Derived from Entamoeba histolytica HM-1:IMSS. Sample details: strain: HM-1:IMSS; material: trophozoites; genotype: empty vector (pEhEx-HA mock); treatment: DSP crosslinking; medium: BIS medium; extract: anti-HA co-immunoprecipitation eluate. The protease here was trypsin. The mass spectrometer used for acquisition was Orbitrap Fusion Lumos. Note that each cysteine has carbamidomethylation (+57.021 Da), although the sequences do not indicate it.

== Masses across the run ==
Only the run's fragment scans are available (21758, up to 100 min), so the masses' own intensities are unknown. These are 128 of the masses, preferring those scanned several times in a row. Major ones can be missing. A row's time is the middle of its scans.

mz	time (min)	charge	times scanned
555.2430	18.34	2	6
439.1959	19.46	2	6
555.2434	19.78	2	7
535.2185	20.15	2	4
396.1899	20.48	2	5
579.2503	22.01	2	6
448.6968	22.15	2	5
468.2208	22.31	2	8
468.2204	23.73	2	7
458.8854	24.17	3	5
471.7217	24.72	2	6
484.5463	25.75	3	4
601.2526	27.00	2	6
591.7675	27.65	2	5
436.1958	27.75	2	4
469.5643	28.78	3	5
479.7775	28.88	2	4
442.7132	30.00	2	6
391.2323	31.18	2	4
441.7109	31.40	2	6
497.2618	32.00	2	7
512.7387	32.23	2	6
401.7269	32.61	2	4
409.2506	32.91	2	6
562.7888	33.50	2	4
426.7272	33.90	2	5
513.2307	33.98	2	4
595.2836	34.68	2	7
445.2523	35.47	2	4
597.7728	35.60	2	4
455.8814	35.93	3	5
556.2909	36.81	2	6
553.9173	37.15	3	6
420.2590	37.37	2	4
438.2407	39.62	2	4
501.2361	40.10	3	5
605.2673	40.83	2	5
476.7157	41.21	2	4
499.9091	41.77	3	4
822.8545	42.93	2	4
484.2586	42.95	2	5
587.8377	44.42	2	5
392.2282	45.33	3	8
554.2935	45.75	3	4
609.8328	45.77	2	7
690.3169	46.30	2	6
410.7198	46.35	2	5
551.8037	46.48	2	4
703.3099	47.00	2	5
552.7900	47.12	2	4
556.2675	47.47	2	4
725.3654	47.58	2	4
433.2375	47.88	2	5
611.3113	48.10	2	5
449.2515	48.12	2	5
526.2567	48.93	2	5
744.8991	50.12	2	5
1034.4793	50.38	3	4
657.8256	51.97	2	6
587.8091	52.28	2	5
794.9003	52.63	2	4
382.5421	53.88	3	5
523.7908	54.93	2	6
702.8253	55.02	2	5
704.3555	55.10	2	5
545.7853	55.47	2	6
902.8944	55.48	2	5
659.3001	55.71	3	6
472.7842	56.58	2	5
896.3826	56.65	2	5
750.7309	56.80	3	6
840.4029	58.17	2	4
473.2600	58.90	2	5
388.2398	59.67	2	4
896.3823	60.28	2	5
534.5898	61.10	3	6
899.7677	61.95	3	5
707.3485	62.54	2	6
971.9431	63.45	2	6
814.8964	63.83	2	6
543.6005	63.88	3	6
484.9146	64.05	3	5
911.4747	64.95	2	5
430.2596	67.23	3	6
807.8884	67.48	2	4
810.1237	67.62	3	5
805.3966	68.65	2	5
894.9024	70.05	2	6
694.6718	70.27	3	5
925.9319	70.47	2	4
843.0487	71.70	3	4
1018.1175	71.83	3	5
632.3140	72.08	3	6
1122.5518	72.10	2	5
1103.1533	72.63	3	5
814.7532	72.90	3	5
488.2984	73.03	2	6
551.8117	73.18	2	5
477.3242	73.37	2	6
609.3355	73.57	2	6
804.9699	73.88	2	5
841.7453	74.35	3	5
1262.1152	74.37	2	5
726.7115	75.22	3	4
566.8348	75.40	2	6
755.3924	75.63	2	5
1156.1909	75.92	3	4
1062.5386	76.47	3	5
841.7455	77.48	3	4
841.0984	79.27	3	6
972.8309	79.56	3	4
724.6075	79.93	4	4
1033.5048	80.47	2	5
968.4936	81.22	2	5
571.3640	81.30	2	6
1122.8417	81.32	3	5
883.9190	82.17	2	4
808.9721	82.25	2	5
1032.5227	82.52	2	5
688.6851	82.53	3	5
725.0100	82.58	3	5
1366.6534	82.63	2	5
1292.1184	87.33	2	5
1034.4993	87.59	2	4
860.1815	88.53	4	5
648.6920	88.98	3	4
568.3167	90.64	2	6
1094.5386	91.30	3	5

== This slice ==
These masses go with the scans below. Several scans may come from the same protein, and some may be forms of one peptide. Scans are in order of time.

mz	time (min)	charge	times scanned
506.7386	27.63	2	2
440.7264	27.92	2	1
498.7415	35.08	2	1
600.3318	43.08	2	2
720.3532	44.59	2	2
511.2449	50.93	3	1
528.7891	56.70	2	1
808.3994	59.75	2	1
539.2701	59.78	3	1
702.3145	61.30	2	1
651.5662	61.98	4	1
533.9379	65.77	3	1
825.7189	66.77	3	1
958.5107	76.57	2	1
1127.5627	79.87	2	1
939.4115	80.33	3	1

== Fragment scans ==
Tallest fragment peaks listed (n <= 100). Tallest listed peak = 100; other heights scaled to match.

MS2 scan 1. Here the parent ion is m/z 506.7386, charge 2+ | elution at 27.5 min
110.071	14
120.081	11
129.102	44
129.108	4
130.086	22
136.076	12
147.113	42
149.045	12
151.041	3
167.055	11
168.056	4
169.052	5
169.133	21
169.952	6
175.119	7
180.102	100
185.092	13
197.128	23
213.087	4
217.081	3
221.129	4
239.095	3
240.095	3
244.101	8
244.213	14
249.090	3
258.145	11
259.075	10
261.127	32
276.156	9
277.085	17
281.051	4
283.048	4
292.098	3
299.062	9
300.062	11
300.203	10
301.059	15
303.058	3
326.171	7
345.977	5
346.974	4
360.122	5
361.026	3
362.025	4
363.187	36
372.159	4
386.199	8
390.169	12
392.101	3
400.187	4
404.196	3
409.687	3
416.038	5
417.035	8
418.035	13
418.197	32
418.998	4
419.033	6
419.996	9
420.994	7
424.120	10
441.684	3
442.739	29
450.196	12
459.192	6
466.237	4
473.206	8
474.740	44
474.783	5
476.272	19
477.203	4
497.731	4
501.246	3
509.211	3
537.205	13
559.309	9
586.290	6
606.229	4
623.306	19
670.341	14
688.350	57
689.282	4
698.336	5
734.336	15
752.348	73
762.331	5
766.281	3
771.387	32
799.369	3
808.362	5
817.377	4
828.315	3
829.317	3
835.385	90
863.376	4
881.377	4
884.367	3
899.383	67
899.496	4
Plausible peptides:
* IM[Oxidation]EM[Oxidation]ISEK	99%
Protein: Tubulin gamma chain (G-TUB, P54401)
Ions assigned: y7-CH4SO at 835.385 | y6 at 752.348 | y7 at 899.383 | y6-CH4SO at 688.350 | y1-H2O at 129.102 | precursor-CH4SO++ at 474.740 | y1 at 147.113 | y3 at 363.187 | b2 at 261.127 | y7-CH4SO++ at 418.197 | b2-CH4SO at 197.128 | y1-NH3 at 130.086 | y4 at 476.272 | y5 at 623.306 | y6-H2O at 734.336 | b4 at 537.205 | y7++ at 450.196 | b3 at 390.169 | y2-H2O at 258.145 | int(M[Oxidation]EM[Oxidation]) at 424.120 | y2 at 276.156 | y5-CH4SO at 559.309 | b4-CH4SO at 473.206 | b3-CH4SO at 326.171 | b5-CH4SO at 586.290 | precursor-H2O++ at 497.731 | b3-H2O at 372.159 | int(EM[Oxidation]IS) at 477.203 | y7-H2O at 881.377 | a4 at 509.211 | y7-NH3++ at 441.684

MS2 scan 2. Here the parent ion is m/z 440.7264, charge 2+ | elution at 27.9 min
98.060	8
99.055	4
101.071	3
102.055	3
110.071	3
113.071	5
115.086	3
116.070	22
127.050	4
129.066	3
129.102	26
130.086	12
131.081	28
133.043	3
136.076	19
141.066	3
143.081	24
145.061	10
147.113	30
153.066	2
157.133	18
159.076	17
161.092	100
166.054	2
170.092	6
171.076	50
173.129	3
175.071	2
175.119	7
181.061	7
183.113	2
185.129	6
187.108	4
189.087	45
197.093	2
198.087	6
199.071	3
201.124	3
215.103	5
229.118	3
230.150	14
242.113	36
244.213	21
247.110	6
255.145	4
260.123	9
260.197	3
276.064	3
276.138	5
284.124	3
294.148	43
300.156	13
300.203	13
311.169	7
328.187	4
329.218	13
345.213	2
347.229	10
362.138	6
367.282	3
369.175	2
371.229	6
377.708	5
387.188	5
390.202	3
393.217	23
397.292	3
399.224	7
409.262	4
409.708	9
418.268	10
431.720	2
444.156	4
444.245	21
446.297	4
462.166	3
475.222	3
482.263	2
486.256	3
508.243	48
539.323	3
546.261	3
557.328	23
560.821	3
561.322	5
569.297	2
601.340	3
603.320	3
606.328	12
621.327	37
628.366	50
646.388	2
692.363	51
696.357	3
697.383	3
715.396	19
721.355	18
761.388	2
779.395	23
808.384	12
Plausible peptides:
* TSAIDVM[Oxidation]K	99%
Protein: Tubulin gamma chain (G-TUB, P54401)
Ions assigned: a2 at 161.092 | y6 at 692.363 | y6-CH4SO at 628.366 | b2-H2O at 171.076 | y4 at 508.243 | b2 at 189.087 | y2 at 294.148 | y5 at 621.327 | b3-H2O at 242.113 | y1 at 147.113 | y1-H2O at 129.102 | y3 at 393.217 | y7 at 779.395 | y5-CH4SO at 557.328 | y4-CH4SO at 444.245 | y7-CH4SO at 715.396 | int(AI-CO) at 157.133 | y2-CH4SO at 230.150 | int(AID) at 300.156 | y3-CH4SO at 329.218 | y1-NH3 at 130.086 | b3 at 260.123 | int(AIDV) at 399.224 | y5++ at 311.169 | int(DVM[Oxidation]) at 362.138 | int(VM[Oxidation]) at 247.110 | int(AI) at 185.129 | int(SAID) at 387.188 | int(DV) at 215.103 | y2-H2O at 276.138 | int(DV-CO) at 187.108 | int(IDV) at 328.187 | int(ID-CO) at 201.124 | int(ID) at 229.118 | y5-H2O at 603.320 | int(IDVM[Oxidation]) at 475.222 | y7++ at 390.202 | y7-H2O at 761.388 | precursor-H2O++ at 431.720 | b6-H2O at 569.297
Looks chimeric with: ASDCVSIK/2 at m/z 440.22, with b2 at 159.076 | y2 at 260.197 | y3 at 347.229 | y4 at 446.297 | y5 at 606.328 | y6 at 721.355 | y7 at 808.384

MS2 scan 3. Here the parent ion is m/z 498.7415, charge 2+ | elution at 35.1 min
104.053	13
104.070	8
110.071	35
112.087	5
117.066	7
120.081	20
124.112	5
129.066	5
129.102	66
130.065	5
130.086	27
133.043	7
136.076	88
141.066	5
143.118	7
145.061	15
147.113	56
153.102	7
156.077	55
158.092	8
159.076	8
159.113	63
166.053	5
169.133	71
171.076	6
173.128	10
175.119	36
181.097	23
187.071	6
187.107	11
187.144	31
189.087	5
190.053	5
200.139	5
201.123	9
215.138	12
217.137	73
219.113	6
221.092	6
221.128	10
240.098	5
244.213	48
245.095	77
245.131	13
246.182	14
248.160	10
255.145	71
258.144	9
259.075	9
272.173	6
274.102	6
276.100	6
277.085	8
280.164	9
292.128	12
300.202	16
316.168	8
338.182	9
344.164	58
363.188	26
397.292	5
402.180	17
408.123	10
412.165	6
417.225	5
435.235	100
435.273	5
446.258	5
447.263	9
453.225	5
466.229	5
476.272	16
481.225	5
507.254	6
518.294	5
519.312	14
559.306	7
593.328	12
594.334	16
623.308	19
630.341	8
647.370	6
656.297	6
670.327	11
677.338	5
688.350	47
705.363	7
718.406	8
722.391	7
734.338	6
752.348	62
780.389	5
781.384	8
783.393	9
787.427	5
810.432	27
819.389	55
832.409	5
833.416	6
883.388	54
Relative to scan 1, the neutral mass is about 15.99 Da lighter. Shared peaks include that scan's y1, y3, y4, y5 and y6. Shifted by that mass: scan 1's b2 to 245.131, y7 to 883.388.
Plausible peptides:
* IMEM[Oxidation]ISEK	99%
Protein: Tubulin gamma chain (G-TUB, P54401)
Ions assigned: a2 at 217.137 | y1-H2O at 129.102 | y6 at 752.348 | y1 at 147.113 | y7-CH4SO at 819.389 | y7 at 883.388 | y6-CH4SO at 688.350 | y1-NH3 at 130.086 | y3 at 363.188 | y5 at 623.308 | y4 at 476.272 | b2 at 245.131 | Imm-M at 104.053 | y2-H2O at 258.144 | y5-CH4SO at 559.306 | y6-H2O at 734.338

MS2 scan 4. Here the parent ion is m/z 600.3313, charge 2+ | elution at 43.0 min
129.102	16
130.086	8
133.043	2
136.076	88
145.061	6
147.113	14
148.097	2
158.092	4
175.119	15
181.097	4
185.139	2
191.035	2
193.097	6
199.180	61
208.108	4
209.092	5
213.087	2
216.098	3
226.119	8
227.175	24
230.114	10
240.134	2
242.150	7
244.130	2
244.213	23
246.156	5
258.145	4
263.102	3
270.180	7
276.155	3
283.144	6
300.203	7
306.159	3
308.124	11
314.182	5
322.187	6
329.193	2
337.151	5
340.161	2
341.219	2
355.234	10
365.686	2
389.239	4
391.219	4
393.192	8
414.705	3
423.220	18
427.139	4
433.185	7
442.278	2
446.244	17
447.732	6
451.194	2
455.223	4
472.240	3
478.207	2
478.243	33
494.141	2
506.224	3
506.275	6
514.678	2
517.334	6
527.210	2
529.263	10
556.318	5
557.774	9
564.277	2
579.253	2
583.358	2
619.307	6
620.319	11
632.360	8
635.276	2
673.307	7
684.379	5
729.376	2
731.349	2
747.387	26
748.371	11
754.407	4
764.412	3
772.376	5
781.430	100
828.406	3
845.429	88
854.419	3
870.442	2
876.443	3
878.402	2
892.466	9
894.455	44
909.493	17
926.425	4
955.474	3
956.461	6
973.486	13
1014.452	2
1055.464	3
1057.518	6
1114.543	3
Plausible peptides:
* LIQPQNIM[Oxidation]AR	99%
Protein: Tubulin gamma chain (G-TUB, P54401)
Ions assigned: y7-CH4SO at 781.430 | y7 at 845.429 | a2 at 199.180 | b2 at 227.175 | y7++ at 423.220 | y8-CH4SO at 909.493 | y1 at 175.119 | y8 at 973.486 | y6 at 748.371 | y5 at 620.319 | b3 at 355.234 | y3 at 393.192 | y8-NH3 at 956.461 | y4 at 506.275 | y2 at 246.156 | y5-CH4SO at 556.318 | y6-CH4SO at 684.379 | y1-NH3 at 158.092 | y7-CH4SO++ at 391.219 | y7-NH3++ at 414.705 | y7-NH3 at 828.406 | y6-NH3 at 731.349 | y3-CH4SO at 329.193 | y4-CH4SO at 442.278 | int(PQN) at 340.161
Looks chimeric with: SGYFDDKLEK/2 at m/z 601.29, with b2 at 145.061 | y1 at 147.113 | y2 at 276.155 | b3 at 308.124 | y3 at 389.239 | y4 at 517.334 | y5 at 632.360 | y6 at 747.387 | y7 at 894.455 | b8 at 926.425 | b9 at 1055.464 | y8 at 1057.518 | y9 at 1114.543

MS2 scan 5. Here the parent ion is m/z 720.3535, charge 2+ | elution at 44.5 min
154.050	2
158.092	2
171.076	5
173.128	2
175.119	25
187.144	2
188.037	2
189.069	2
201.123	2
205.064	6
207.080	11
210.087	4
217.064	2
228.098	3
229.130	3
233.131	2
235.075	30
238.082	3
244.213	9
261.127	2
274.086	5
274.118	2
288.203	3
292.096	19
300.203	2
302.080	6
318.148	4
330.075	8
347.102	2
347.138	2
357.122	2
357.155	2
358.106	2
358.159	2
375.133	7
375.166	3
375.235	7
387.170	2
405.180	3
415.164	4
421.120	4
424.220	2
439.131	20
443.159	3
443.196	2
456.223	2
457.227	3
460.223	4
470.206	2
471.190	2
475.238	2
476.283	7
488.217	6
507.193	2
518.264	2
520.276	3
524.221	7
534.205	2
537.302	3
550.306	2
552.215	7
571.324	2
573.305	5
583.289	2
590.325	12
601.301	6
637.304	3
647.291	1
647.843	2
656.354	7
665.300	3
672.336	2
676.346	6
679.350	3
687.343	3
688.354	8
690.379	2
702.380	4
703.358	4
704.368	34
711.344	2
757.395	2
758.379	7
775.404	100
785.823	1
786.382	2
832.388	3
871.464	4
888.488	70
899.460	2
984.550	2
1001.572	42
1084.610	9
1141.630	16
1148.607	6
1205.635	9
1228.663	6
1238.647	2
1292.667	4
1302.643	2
Plausible peptides:
* M[Oxidation]SGM[Oxidation]LLANNTSIR	99%
Protein: Tubulin gamma chain (G-TUB, P54401)
Ions assigned: y7 at 775.404 | y8 at 888.488 | y9 at 1001.572 | y6 at 704.368 | b2 at 235.075 | y1 at 175.119 | b4 at 439.131 | b3 at 292.096 | y11-CH4SO at 1141.630 | y5 at 590.325 | a2 at 207.080 | y10-CH4SO at 1084.610 | y11 at 1205.635 | precursor-CH4SO++ at 688.354 | y7-NH3 at 758.379 | y3 at 375.235 | b5 at 552.215 | a5 at 524.221 | b4-CH4SO at 375.133 | y4 at 476.283 | int(GM[Oxidation]) at 205.064 | y12-CH4SO at 1228.663 | b5-CH4SO at 488.217 | y10 at 1148.607 | b6-CH4SO at 601.301 | b3-H2O at 274.086 | b2-CH4SO at 171.076 | y12 at 1292.667 | y8-NH3 at 871.464 | int(GM[Oxidation]L) at 318.148 | b4-H2O at 421.120 | y2 at 288.203 | int(SGM[Oxidation]L) at 405.180 | y6-NH3 at 687.343 | a6 at 637.304 | b3-CH4SO at 228.098 | b6 at 665.300 | b2-H2O at 217.064 | y1-NH3 at 158.092 | b5-H2O at 534.205 | int(M[Oxidation]L) at 261.127 | y9-NH3 at 984.550 | int(M[Oxidation]L-CO) at 233.131 | b8-CH4SO at 786.382 | b7-CH4SO at 672.336 | y7-H2O at 757.395 | int(SI-CO) at 173.128 | precursor-H2O++ at 711.344 | int(SI) at 201.123 | b6-H2O at 647.291

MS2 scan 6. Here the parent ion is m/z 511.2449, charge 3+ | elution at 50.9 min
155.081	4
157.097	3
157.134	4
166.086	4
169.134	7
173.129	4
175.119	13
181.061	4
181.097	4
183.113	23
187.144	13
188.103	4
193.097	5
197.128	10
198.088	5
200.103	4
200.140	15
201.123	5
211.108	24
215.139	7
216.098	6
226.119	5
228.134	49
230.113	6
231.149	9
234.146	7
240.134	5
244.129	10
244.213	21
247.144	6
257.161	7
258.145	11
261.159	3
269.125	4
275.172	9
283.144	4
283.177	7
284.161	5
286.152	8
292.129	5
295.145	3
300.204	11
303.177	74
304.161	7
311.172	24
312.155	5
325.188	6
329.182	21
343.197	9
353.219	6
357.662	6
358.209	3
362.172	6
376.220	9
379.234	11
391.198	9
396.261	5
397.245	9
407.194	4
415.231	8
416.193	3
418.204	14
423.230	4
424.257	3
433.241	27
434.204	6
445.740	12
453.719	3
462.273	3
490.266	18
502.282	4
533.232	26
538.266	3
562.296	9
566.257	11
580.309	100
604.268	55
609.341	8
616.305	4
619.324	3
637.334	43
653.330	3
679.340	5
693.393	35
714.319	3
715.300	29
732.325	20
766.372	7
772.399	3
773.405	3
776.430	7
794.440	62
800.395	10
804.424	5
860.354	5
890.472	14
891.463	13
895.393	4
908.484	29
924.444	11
Plausible peptides:
* KDVFFYQADDQR	99%
Protein: Tubulin gamma chain (G-TUB, P54401)
Ions assigned: y2 at 303.177 | y5 at 604.268 | b5 at 637.334 | y6-NH3 at 715.300 | y4 at 533.232 | y6 at 732.325 | b4 at 490.266 | y3 at 418.204 | y1 at 175.119 | b2 at 244.129 | b6 at 800.395 | b3 at 343.197 | y2-NH3 at 286.152 | a5 at 609.341 | int(DVF) at 362.172 | y6-H2O++ at 357.662 | b3-H2O at 325.188 | b2-H2O at 226.119 | y7 at 895.393 | y6-H2O at 714.319 | b5-H2O at 619.324 | a4 at 462.273 | a6 at 772.399
Looks chimeric with: LNTIFGTQK/2 at m/z 511.29, with b2 at 228.134 | y2 at 275.172 | b3 at 329.182 | y3 at 376.220 | y4 at 433.241 | y5 at 580.309 | y6 at 693.393 | y7 at 794.440 | y8 at 908.484

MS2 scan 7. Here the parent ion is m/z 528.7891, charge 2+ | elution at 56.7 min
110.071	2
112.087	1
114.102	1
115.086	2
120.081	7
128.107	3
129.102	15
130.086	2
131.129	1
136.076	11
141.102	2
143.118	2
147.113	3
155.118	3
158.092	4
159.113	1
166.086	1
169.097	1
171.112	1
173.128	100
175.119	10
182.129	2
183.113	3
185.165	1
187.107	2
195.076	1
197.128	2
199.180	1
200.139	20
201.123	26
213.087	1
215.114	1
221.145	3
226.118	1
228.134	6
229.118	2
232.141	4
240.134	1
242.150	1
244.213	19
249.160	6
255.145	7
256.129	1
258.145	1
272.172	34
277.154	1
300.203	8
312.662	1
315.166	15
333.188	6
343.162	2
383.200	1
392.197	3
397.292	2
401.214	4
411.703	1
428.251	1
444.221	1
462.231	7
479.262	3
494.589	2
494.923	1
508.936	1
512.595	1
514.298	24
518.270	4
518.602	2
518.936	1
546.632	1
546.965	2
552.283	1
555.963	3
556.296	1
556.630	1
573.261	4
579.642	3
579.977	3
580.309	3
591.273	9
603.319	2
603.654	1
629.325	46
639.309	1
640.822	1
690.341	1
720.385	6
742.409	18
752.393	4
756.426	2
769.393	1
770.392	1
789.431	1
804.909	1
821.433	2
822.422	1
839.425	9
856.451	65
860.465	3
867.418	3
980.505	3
Plausible peptides:
* SINIDLEPR	99%
Protein: Tubulin gamma chain (G-TUB, P54401)
Ions assigned: a2 at 173.128 | y7 at 856.451 | y5 at 629.325 | y2 at 272.172 | b2 at 201.123 | y4 at 514.298 | int(IN-CO) at 200.139 | y6 at 742.409 | b3 at 315.166 | y1 at 175.119 | y7-NH3 at 839.425 | y2-NH3 at 255.145 | int(IN) at 228.134 | y3 at 401.214 | y1-NH3 at 158.092 | b2-H2O at 183.113 | int(ID) at 229.118 | int(NID) at 343.162 | y3-H2O at 383.200 | Imm-R-NH3 at 112.087 | b4 at 428.251

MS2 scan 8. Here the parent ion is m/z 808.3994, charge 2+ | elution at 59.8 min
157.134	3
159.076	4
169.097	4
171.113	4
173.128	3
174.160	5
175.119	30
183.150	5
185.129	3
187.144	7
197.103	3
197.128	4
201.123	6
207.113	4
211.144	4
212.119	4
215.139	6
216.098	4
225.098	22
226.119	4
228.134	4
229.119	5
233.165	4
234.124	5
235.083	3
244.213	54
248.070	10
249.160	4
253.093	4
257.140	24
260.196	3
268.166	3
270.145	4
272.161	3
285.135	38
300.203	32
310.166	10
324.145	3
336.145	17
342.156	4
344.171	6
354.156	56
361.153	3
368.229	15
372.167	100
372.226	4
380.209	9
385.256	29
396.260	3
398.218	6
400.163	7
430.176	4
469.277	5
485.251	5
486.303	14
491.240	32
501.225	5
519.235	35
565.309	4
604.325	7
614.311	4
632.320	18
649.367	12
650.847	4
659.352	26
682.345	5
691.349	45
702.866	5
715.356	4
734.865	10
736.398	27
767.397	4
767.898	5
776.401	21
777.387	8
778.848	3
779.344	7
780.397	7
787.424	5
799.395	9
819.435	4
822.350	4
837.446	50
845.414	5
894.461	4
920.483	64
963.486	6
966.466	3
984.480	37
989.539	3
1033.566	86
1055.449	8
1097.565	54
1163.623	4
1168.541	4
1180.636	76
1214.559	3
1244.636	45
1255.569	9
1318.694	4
Plausible peptides:
* FSHFLM[Oxidation]TSYTPLR	99%
Protein: Tubulin gamma chain (G-TUB, P54401)
Ions assigned: b3 at 372.167 | y9-CH4SO at 1033.566 | y10-CH4SO at 1180.636 | y8-CH4SO at 920.483 | b3-H2O at 354.156 | y9 at 1097.565 | y7 at 837.446 | y11++ at 691.349 | y10 at 1244.636 | int(HF) at 285.135 | y8 at 984.480 | b4 at 519.235 | a4 at 491.240 | y1 at 175.119 | y3 at 385.256 | y6 at 736.398 | y11-CH4SO++ at 659.352 | int(HF-CO) at 257.140 | int(SH) at 225.098 | precursor-CH4SO++ at 776.401 | b5 at 632.320 | y3-NH3 at 368.229 | y4 at 486.303 | y5 at 649.367 | y12++ at 734.865 | precursor-H2O++ at 799.395 | a5 at 604.325 | int(HFL) at 398.218 | a3 at 344.171 | int(SHFL) at 485.251 | y11-H2O++ at 682.345 | y4-NH3 at 469.277 | b4-H2O at 501.225 | int(PL-CO) at 183.150 | y12-CH4SO++ at 702.866 | a2 at 207.113 | b6-CH4SO at 715.356 | b5-H2O at 614.311 | y7-H2O at 819.435 | int(PL) at 211.144 | int(SH-CO) at 197.103 | y8-H2O at 966.466

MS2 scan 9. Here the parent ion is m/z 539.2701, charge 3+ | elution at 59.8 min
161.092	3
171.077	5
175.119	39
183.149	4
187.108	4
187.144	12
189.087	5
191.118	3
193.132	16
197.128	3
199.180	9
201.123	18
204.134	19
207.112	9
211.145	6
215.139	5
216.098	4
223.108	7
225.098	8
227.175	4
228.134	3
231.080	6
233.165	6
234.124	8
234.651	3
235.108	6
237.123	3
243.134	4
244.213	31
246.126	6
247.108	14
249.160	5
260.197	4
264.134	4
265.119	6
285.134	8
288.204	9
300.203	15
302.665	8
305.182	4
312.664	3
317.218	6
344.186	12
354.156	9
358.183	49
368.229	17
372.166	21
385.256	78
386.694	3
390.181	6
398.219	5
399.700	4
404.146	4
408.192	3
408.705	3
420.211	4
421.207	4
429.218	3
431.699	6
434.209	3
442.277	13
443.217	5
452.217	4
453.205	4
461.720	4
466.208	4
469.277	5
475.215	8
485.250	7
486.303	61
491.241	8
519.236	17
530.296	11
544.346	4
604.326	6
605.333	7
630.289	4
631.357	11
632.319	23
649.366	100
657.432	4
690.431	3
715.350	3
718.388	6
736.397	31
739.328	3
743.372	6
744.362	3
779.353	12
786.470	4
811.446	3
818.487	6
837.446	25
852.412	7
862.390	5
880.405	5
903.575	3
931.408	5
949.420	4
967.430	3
Same neutral mass as scan 8, at another charge and at about the same time. Shared peaks include that scan's b4, b5, y1, y3, y4, y5, y6 and y7.
Plausible peptides:
* FSHFLM[Oxidation]TSYTPLR	99%
Protein: Tubulin gamma chain (G-TUB, P54401)
Ions assigned: y5 at 649.366 | y3 at 385.256 | y4 at 486.303 | y1 at 175.119 | y6 at 736.397 | y7 at 837.446 | b5 at 632.319 | b3 at 372.166 | y3-NH3 at 368.229 | b4 at 519.236 | y3++ at 193.132 | int(YT-H2O) at 247.108 | b6 at 779.353 | y5-H2O at 631.357 | b3-H2O at 354.156 | y2 at 288.204 | a2 at 207.112 | int(SH) at 225.098 | b8-H2O++ at 475.215 | int(HF) at 285.134 | a4 at 491.241 | a7 at 852.412 | int(SHFL) at 485.250 | b6++ at 390.181 | y6-H2O at 718.388 | int(YT) at 265.119 | int(PL) at 211.145 | b7-H2O++ at 431.699 | b2 at 235.108 | a5 at 604.326 | y4-NH3 at 469.277 | b7-H2O at 862.390 | int(TS) at 189.087 | int(HFL) at 398.219 | int(TS-H2O) at 171.077 | b7 at 880.405 | int(PL-CO) at 183.149 | b8-H2O at 949.420 | int(YT-CO) at 237.123 | int(FLM[Oxidation]) at 408.192 | int(TS-CO) at 161.092 | y4-H2O++ at 234.651 | b8 at 967.430

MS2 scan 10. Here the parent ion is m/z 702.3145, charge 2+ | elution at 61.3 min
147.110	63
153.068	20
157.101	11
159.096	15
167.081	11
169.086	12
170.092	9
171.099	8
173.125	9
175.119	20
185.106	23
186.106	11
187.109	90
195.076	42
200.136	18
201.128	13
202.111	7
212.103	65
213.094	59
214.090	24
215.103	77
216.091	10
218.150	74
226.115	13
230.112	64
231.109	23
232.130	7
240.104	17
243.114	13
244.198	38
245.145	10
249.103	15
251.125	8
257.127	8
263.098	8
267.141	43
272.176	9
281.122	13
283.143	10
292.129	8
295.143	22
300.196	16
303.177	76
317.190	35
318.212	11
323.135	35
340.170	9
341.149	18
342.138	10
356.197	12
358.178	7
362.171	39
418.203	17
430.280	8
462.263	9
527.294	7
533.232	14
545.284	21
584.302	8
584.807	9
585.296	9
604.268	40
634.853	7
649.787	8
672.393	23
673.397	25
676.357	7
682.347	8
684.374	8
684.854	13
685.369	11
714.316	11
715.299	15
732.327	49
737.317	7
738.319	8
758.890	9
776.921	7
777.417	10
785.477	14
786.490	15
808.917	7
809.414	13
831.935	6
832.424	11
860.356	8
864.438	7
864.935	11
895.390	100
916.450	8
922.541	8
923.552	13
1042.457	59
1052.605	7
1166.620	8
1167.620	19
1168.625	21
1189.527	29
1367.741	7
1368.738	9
Relative to scan 6, the neutral mass is about 128.10 Da lighter. Recurring here: scan 6's y1, y2, y3, y4, y5, y6 and y7. Shifted by that mass: that scan's b3 to 215.103 (b2 here), b4 to 362.171 (b3 here).
Plausible peptides:
* DVFFYQADDQR	99%
Protein: Tubulin gamma chain (G-TUB, P54401)
Ions assigned: y7 at 895.390 | a2 at 187.109 | b2 at 215.103 | y2 at 303.177 | y8 at 1042.457 | y6 at 732.327 | y5 at 604.268 | b3 at 362.171 | y9 at 1189.527 | y1 at 175.119 | y3 at 418.203 | y6-NH3 at 715.299 | y4 at 533.232 | y6-H2O at 714.316

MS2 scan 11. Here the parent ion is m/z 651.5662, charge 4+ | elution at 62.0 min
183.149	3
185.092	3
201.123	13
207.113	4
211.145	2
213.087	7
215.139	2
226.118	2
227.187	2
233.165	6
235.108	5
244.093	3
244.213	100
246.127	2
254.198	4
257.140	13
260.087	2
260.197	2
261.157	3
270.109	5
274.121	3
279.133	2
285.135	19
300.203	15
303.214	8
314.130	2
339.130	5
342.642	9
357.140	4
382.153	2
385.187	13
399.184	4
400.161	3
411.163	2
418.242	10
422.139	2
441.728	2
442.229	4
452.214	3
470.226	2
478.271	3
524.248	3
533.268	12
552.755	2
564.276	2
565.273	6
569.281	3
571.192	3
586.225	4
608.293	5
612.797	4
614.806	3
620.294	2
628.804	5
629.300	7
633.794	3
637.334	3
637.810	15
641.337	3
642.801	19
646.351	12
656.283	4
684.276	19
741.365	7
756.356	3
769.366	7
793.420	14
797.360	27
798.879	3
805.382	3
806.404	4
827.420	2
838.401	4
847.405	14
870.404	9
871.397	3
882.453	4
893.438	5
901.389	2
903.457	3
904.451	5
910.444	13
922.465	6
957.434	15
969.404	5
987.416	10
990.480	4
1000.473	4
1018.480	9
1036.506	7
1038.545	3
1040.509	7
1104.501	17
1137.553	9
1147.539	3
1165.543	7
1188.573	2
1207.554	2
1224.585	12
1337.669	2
Plausible peptides:
* ICSEHGILPDGSLSTNEFIDDRK	99%
Protein: Tubulin gamma chain (G-TUB, P54401)
Ions assigned: b7 at 797.360 | b6 at 684.276 | y6 at 793.420 | y15++ at 847.405 | b8 at 910.444 | y10 at 1224.585 | y4 at 533.268 | y5 at 646.351 | y3 at 418.242 | b6++ at 342.642 | y9 at 1137.553 | y2 at 303.214 | y8 at 1036.506 | y13++ at 741.365 | a7 at 769.366 | y7 at 922.465 | y15+++ at 565.273 | int(PDG) at 270.109 | y7-H2O at 904.451 | int(PDGS) at 357.140 | a6 at 656.283 | a8 at 882.453 | y15-H2O++ at 838.401 | b7++ at 399.184 | y10++ at 612.797 | b2 at 274.121 | y14++ at 798.879 | y9++ at 569.281 | b12++ at 633.794 | int(PDGSL) at 470.226 | int(DGS) at 260.087 | a2 at 246.127 | b5++ at 314.130 | y10-NH3 at 1207.554 | int(SEHG) at 411.163 | y11 at 1337.669

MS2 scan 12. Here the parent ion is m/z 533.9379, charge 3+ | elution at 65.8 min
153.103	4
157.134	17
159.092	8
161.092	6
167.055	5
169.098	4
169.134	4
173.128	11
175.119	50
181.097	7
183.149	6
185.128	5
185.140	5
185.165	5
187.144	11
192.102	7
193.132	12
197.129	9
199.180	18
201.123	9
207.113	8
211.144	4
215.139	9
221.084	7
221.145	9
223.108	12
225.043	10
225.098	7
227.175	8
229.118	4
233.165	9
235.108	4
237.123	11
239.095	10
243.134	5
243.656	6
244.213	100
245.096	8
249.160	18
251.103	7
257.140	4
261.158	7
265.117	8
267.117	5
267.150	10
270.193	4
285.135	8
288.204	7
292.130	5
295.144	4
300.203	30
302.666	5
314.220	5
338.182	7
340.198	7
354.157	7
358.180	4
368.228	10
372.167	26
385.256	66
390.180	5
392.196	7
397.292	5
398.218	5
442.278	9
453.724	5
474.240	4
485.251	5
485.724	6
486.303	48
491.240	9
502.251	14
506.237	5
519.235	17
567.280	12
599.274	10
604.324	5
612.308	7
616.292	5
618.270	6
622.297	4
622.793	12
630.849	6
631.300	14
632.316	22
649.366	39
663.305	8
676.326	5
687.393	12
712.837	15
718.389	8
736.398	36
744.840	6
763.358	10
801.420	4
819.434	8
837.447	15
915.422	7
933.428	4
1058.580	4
Against scan 8, this peptide measures about 15.99 Da lighter. Recurring here: scan 8's b4, b5, y1, y3, y4, y5, y6 and y7.
Plausible peptides:
* FSHFLMTSYTPLR	99%
Protein: Tubulin gamma chain (G-TUB, P54401)
Ions assigned: y3 at 385.256 | y1 at 175.119 | y4 at 486.303 | y5 at 649.366 | y6 at 736.398 | b3 at 372.167 | b5 at 632.316 | b4 at 519.235 | y7 at 837.447 | y3++ at 193.132 | b6 at 763.358 | b10-H2O++ at 599.274 | y3-NH3 at 368.228 | a4 at 491.240 | y7-H2O at 819.434 | y6-H2O at 718.389 | a2 at 207.113 | y2 at 288.204 | b3-H2O at 354.157 | y4++ at 243.656 | int(SHFL) at 485.251 | a5 at 604.324 | int(HFL) at 398.218 | y2-H2O at 270.193 | b2 at 235.108 | b8-H2O at 933.428

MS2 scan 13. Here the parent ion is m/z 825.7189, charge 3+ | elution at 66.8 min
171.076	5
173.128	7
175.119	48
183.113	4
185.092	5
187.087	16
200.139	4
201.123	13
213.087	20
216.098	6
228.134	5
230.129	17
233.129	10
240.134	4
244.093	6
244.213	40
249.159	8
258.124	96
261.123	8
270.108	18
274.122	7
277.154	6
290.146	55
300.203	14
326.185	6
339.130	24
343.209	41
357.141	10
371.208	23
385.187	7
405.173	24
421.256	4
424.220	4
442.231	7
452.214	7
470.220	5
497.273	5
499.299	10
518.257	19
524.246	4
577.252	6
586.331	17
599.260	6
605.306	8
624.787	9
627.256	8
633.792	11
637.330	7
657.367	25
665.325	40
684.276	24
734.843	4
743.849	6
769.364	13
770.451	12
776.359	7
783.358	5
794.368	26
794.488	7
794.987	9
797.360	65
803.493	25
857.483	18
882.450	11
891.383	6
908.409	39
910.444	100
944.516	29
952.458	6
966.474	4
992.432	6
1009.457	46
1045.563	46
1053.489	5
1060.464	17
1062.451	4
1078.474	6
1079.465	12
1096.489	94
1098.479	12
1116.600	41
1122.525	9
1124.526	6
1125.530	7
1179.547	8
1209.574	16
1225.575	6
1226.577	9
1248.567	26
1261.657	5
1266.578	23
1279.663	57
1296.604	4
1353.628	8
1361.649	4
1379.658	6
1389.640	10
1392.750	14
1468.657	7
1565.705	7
Compared with scan 11, this peptide measures about 128.10 Da lighter. Recurring here: that scan's b2, b6, b7, b8 and b12++. Moved by the same mass: scan 11's y2 to 175.119 (y1 here), y3 to 290.146 (y2 here), y4 to 405.173 (y3 here), y5 to 518.257 (y4 here), y6 to 665.325 (y5 here).
Plausible peptides:
* ICSEHGILPDGSLSTNEFIDDR	99%
Protein: Tubulin gamma chain (G-TUB, P54401)
Ions assigned: b8 at 910.444 | y9 at 1096.489 | b7 at 797.360 | y2 at 290.146 | y1 at 175.119 | y8 at 1009.457 | y5 at 665.325 | y7 at 908.409 | b12-H2O at 1248.567 | y6 at 794.368 | y3 at 405.173 | b6 at 684.276 | b12 at 1266.578 | int(PD) at 213.087 | y4 at 518.257 | int(PDG) at 270.108 | y10 at 1209.574 | a7 at 769.364 | int(SL) at 201.123 | y9-NH3 at 1079.465 | b12++ at 633.792 | a8 at 882.450 | int(PDGS) at 357.141 | b10 at 1122.525 | b12-H2O++ at 624.787 | y12 at 1353.628 | b5 at 627.256 | b11 at 1179.547 | int(SL-CO) at 173.128 | b2 at 274.122 | y14 at 1565.705 | y13 at 1468.657 | y6-H2O at 776.359 | y9-H2O at 1078.474 | int(NE) at 244.093 | y7-NH3 at 891.383 | y8-NH3 at 992.432 | a5 at 599.260 | int(TN) at 216.098 | b13 at 1379.658 | y14++ at 783.358 | int(PD-CO) at 185.092 | y11 at 1296.604 | int(HGIL) at 421.256 | b13-H2O at 1361.649 | int(SL-H2O) at 183.113

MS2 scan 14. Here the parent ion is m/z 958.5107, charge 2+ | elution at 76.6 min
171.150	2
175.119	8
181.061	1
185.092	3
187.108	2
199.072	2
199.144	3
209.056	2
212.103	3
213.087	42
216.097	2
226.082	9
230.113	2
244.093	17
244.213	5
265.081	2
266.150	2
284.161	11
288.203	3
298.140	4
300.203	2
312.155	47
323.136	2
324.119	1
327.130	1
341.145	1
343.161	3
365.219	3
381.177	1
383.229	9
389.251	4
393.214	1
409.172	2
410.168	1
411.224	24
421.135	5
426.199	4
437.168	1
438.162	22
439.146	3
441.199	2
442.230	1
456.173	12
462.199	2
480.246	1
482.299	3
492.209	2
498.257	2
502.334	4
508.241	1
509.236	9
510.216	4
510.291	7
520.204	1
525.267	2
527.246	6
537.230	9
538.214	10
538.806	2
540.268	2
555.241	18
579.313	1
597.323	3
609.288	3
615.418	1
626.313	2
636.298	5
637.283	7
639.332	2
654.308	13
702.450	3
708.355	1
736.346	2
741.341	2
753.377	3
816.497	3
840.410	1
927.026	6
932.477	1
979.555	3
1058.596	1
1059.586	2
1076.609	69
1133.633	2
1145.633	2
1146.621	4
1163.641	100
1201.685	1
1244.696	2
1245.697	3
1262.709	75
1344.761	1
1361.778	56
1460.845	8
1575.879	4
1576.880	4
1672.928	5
Plausible peptides:
* ENPDVVVSPYNSILTLR	99%
Protein: Tubulin gamma chain (G-TUB, P54401)
Ions assigned: y10 at 1163.641 | y11 at 1262.709 | y9 at 1076.609 | y12 at 1361.778 | int(PDV) at 312.155 | int(PD) at 213.087 | int(PDVV) at 411.224 | b4-H2O at 438.162 | b5 at 555.241 | b2 at 244.093 | b6 at 654.308 | b4 at 456.173 | int(VSP) at 284.161 | b5-NH3 at 538.214 | int(VVSP) at 383.229 | b2-H2O at 226.082 | b5-H2O at 537.230 | y13 at 1460.845 | y1 at 175.119 | b6-NH3 at 637.283 | int(PDVVV) at 510.291 | a5 at 527.246 | y15 at 1672.928 | b6-H2O at 636.298 | y4 at 502.334 | int(NPDV) at 426.199 | y3 at 389.251 | y14 isotope at 1576.880 | y14 at 1575.879 | y10-NH3 at 1146.621 | b4-NH3 at 439.146 | y6 at 702.450 | int(PDVVVS) at 597.323 | int(SP) at 185.092 | y11-H2O isotope at 1245.697 | int(NP) at 212.103 | y7 at 816.497 | y2 at 288.203 | b7 at 753.377 | int(VV) at 199.144 | y8 at 979.555 | a6 at 626.313 | b3-H2O at 323.136 | y10-H2O at 1145.633 | y11-H2O at 1244.696 | int(VSP-H2O) at 266.150 | a2 at 216.097 | int(VV-CO) at 171.150 | b7-NH3 at 736.346 | y9++ at 538.806 | int(SPYN) at 462.199 | y9-NH3 at 1059.586 | int(VS) at 187.108 | y5 at 615.418 | int(NPD) at 327.130 | b8 at 840.410 | b3-NH3 at 324.119 | y12-NH3 at 1344.761 | y9-H2O at 1058.596 | b3 at 341.145

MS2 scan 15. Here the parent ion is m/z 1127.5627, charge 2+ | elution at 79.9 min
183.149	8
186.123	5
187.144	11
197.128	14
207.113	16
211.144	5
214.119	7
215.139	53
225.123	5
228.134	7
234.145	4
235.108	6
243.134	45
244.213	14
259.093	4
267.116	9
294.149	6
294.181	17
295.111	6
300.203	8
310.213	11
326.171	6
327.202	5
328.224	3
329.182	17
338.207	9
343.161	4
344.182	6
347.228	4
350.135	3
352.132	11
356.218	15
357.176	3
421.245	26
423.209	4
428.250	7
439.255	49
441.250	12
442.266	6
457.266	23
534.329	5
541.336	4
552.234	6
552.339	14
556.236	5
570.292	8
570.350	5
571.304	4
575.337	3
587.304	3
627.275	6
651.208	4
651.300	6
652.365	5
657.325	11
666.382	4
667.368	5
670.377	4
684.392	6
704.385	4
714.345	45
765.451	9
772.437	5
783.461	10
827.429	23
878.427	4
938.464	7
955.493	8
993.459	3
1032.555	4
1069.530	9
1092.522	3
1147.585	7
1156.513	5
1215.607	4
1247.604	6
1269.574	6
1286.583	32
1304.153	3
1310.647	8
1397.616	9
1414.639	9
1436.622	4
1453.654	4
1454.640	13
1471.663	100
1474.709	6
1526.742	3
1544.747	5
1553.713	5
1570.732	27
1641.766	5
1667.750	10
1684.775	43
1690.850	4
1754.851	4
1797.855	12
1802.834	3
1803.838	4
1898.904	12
Plausible peptides:
* EIITLNVGQCGNQLGSEFFK	99%
Protein: Tubulin gamma chain (G-TUB, P54401)
Ions assigned: y13 at 1471.663 | a2 at 215.139 | b4-H2O at 439.255 | y6 at 714.345 | b2 at 243.134 | y15 at 1684.775 | y11 at 1286.583 | y14 at 1570.732 | y7 at 827.429 | b4 at 457.266 | y2 at 294.181 | int(TLN) at 329.182 | b3 at 356.218 | b5-H2O at 552.339 | y13-NH3 at 1454.640 | y16 at 1797.855 | y3 at 441.250 | y17 at 1898.904 | y5 at 657.325 | y15-NH3 at 1667.750 | b7 at 783.461 | y12 at 1414.639 | y12-NH3 at 1397.616 | b7-H2O at 765.451 | y9 at 1069.530 | b3-H2O at 338.207 | y8 at 955.493 | y4 at 570.292 | int(NV) at 214.119 | int(LN) at 228.134 | int(TLNV) at 428.250 | y8-NH3 at 938.464 | int(ITLN) at 442.266 | b6 at 684.392 | b2-H2O at 225.123 | int(NV-CO) at 186.123 | int(LNV) at 327.202 | y14-NH3 at 1553.713 | b6-NH3 at 667.368 | b5 at 570.350 | y13-H2O at 1453.654 | b6-H2O at 666.382 | a3 at 328.224

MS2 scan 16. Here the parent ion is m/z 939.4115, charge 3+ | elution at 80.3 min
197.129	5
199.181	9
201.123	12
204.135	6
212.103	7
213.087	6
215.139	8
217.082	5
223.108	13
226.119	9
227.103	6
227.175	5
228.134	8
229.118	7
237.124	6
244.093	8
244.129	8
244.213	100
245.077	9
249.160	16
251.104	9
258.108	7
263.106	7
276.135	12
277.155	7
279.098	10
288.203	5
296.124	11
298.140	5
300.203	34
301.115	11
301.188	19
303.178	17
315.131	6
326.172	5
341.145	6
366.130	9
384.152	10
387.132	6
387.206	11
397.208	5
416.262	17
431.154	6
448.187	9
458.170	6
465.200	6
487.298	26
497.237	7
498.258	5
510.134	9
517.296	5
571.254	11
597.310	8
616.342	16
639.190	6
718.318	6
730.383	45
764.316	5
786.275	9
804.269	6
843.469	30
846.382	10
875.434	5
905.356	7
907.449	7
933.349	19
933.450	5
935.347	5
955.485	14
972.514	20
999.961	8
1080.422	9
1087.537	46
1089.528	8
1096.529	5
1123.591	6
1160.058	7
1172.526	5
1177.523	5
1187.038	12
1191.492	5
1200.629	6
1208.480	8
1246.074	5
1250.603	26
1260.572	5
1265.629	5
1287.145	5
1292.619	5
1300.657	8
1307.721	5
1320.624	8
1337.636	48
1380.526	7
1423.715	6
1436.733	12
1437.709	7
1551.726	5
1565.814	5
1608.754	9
Plausible peptides:
* YISM[Oxidation]CDFFQGDVSYDEINEALQR	99%
Protein: Tubulin gamma chain (G-TUB, P54401)
Ions assigned: y11 at 1337.636 | y9 at 1087.537 | y6 at 730.383 | y7 at 843.469 | y10 at 1250.603 | y4 at 487.298 | y8 at 972.514 | b7 at 933.349 | y3 at 416.262 | y2 at 303.178 | a2 at 249.160 | y5 at 616.342 | y8-NH3 at 955.485 | int(QGD) at 301.115 | b6 at 786.275 | int(SYD) at 366.130 | y14 at 1608.754 | int(SM[Oxidation]CD) at 510.134 | b8 at 1080.422 | b9 at 1208.480 | a7 at 905.356 | b11 at 1380.526 | b2 at 277.155 | int(DVSY) at 465.200 | int(NEA) at 315.131 | y13 at 1551.726

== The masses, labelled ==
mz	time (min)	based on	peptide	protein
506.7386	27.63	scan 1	IM[Oxidation]EM[Oxidation]ISEK	G-TUB
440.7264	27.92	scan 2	TSAIDVM[Oxidation]K	G-TUB
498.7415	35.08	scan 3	IMEM[Oxidation]ISEK	G-TUB
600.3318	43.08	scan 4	LIQPQNIM[Oxidation]AR	G-TUB
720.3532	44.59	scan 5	M[Oxidation]SGM[Oxidation]LLANNTSIR	G-TUB
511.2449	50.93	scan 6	KDVFFYQADDQR	G-TUB
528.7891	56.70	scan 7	SINIDLEPR	G-TUB
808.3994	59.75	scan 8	FSHFLM[Oxidation]TSYTPLR	G-TUB
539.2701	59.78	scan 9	FSHFLM[Oxidation]TSYTPLR	G-TUB
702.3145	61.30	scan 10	DVFFYQADDQR	G-TUB
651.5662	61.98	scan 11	ICSEHGILPDGSLSTNEFIDDRK	G-TUB
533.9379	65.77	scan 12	FSHFLMTSYTPLR	G-TUB
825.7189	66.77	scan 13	ICSEHGILPDGSLSTNEFIDDR	G-TUB
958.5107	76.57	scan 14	ENPDVVVSPYNSILTLR	G-TUB
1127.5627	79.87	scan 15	EIITLNVGQCGNQLGSEFFK	G-TUB
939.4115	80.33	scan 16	YISM[Oxidation]CDFFQGDVSYDEINEALQR	G-TUB

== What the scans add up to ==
- Scans 1, 2, 3, 4, 5, 6, 7, 8, 9, 10, 11, 12, 13, 14, 15 and 16: 13 peptides of Tubulin gamma chain (G-TUB, P54401). These scans cover residues 4-23, 25-58, 63-71, 150-157, 172-188, 260-272, 281-288, 290-299, 307-329 and 363-375 of its 452 residues.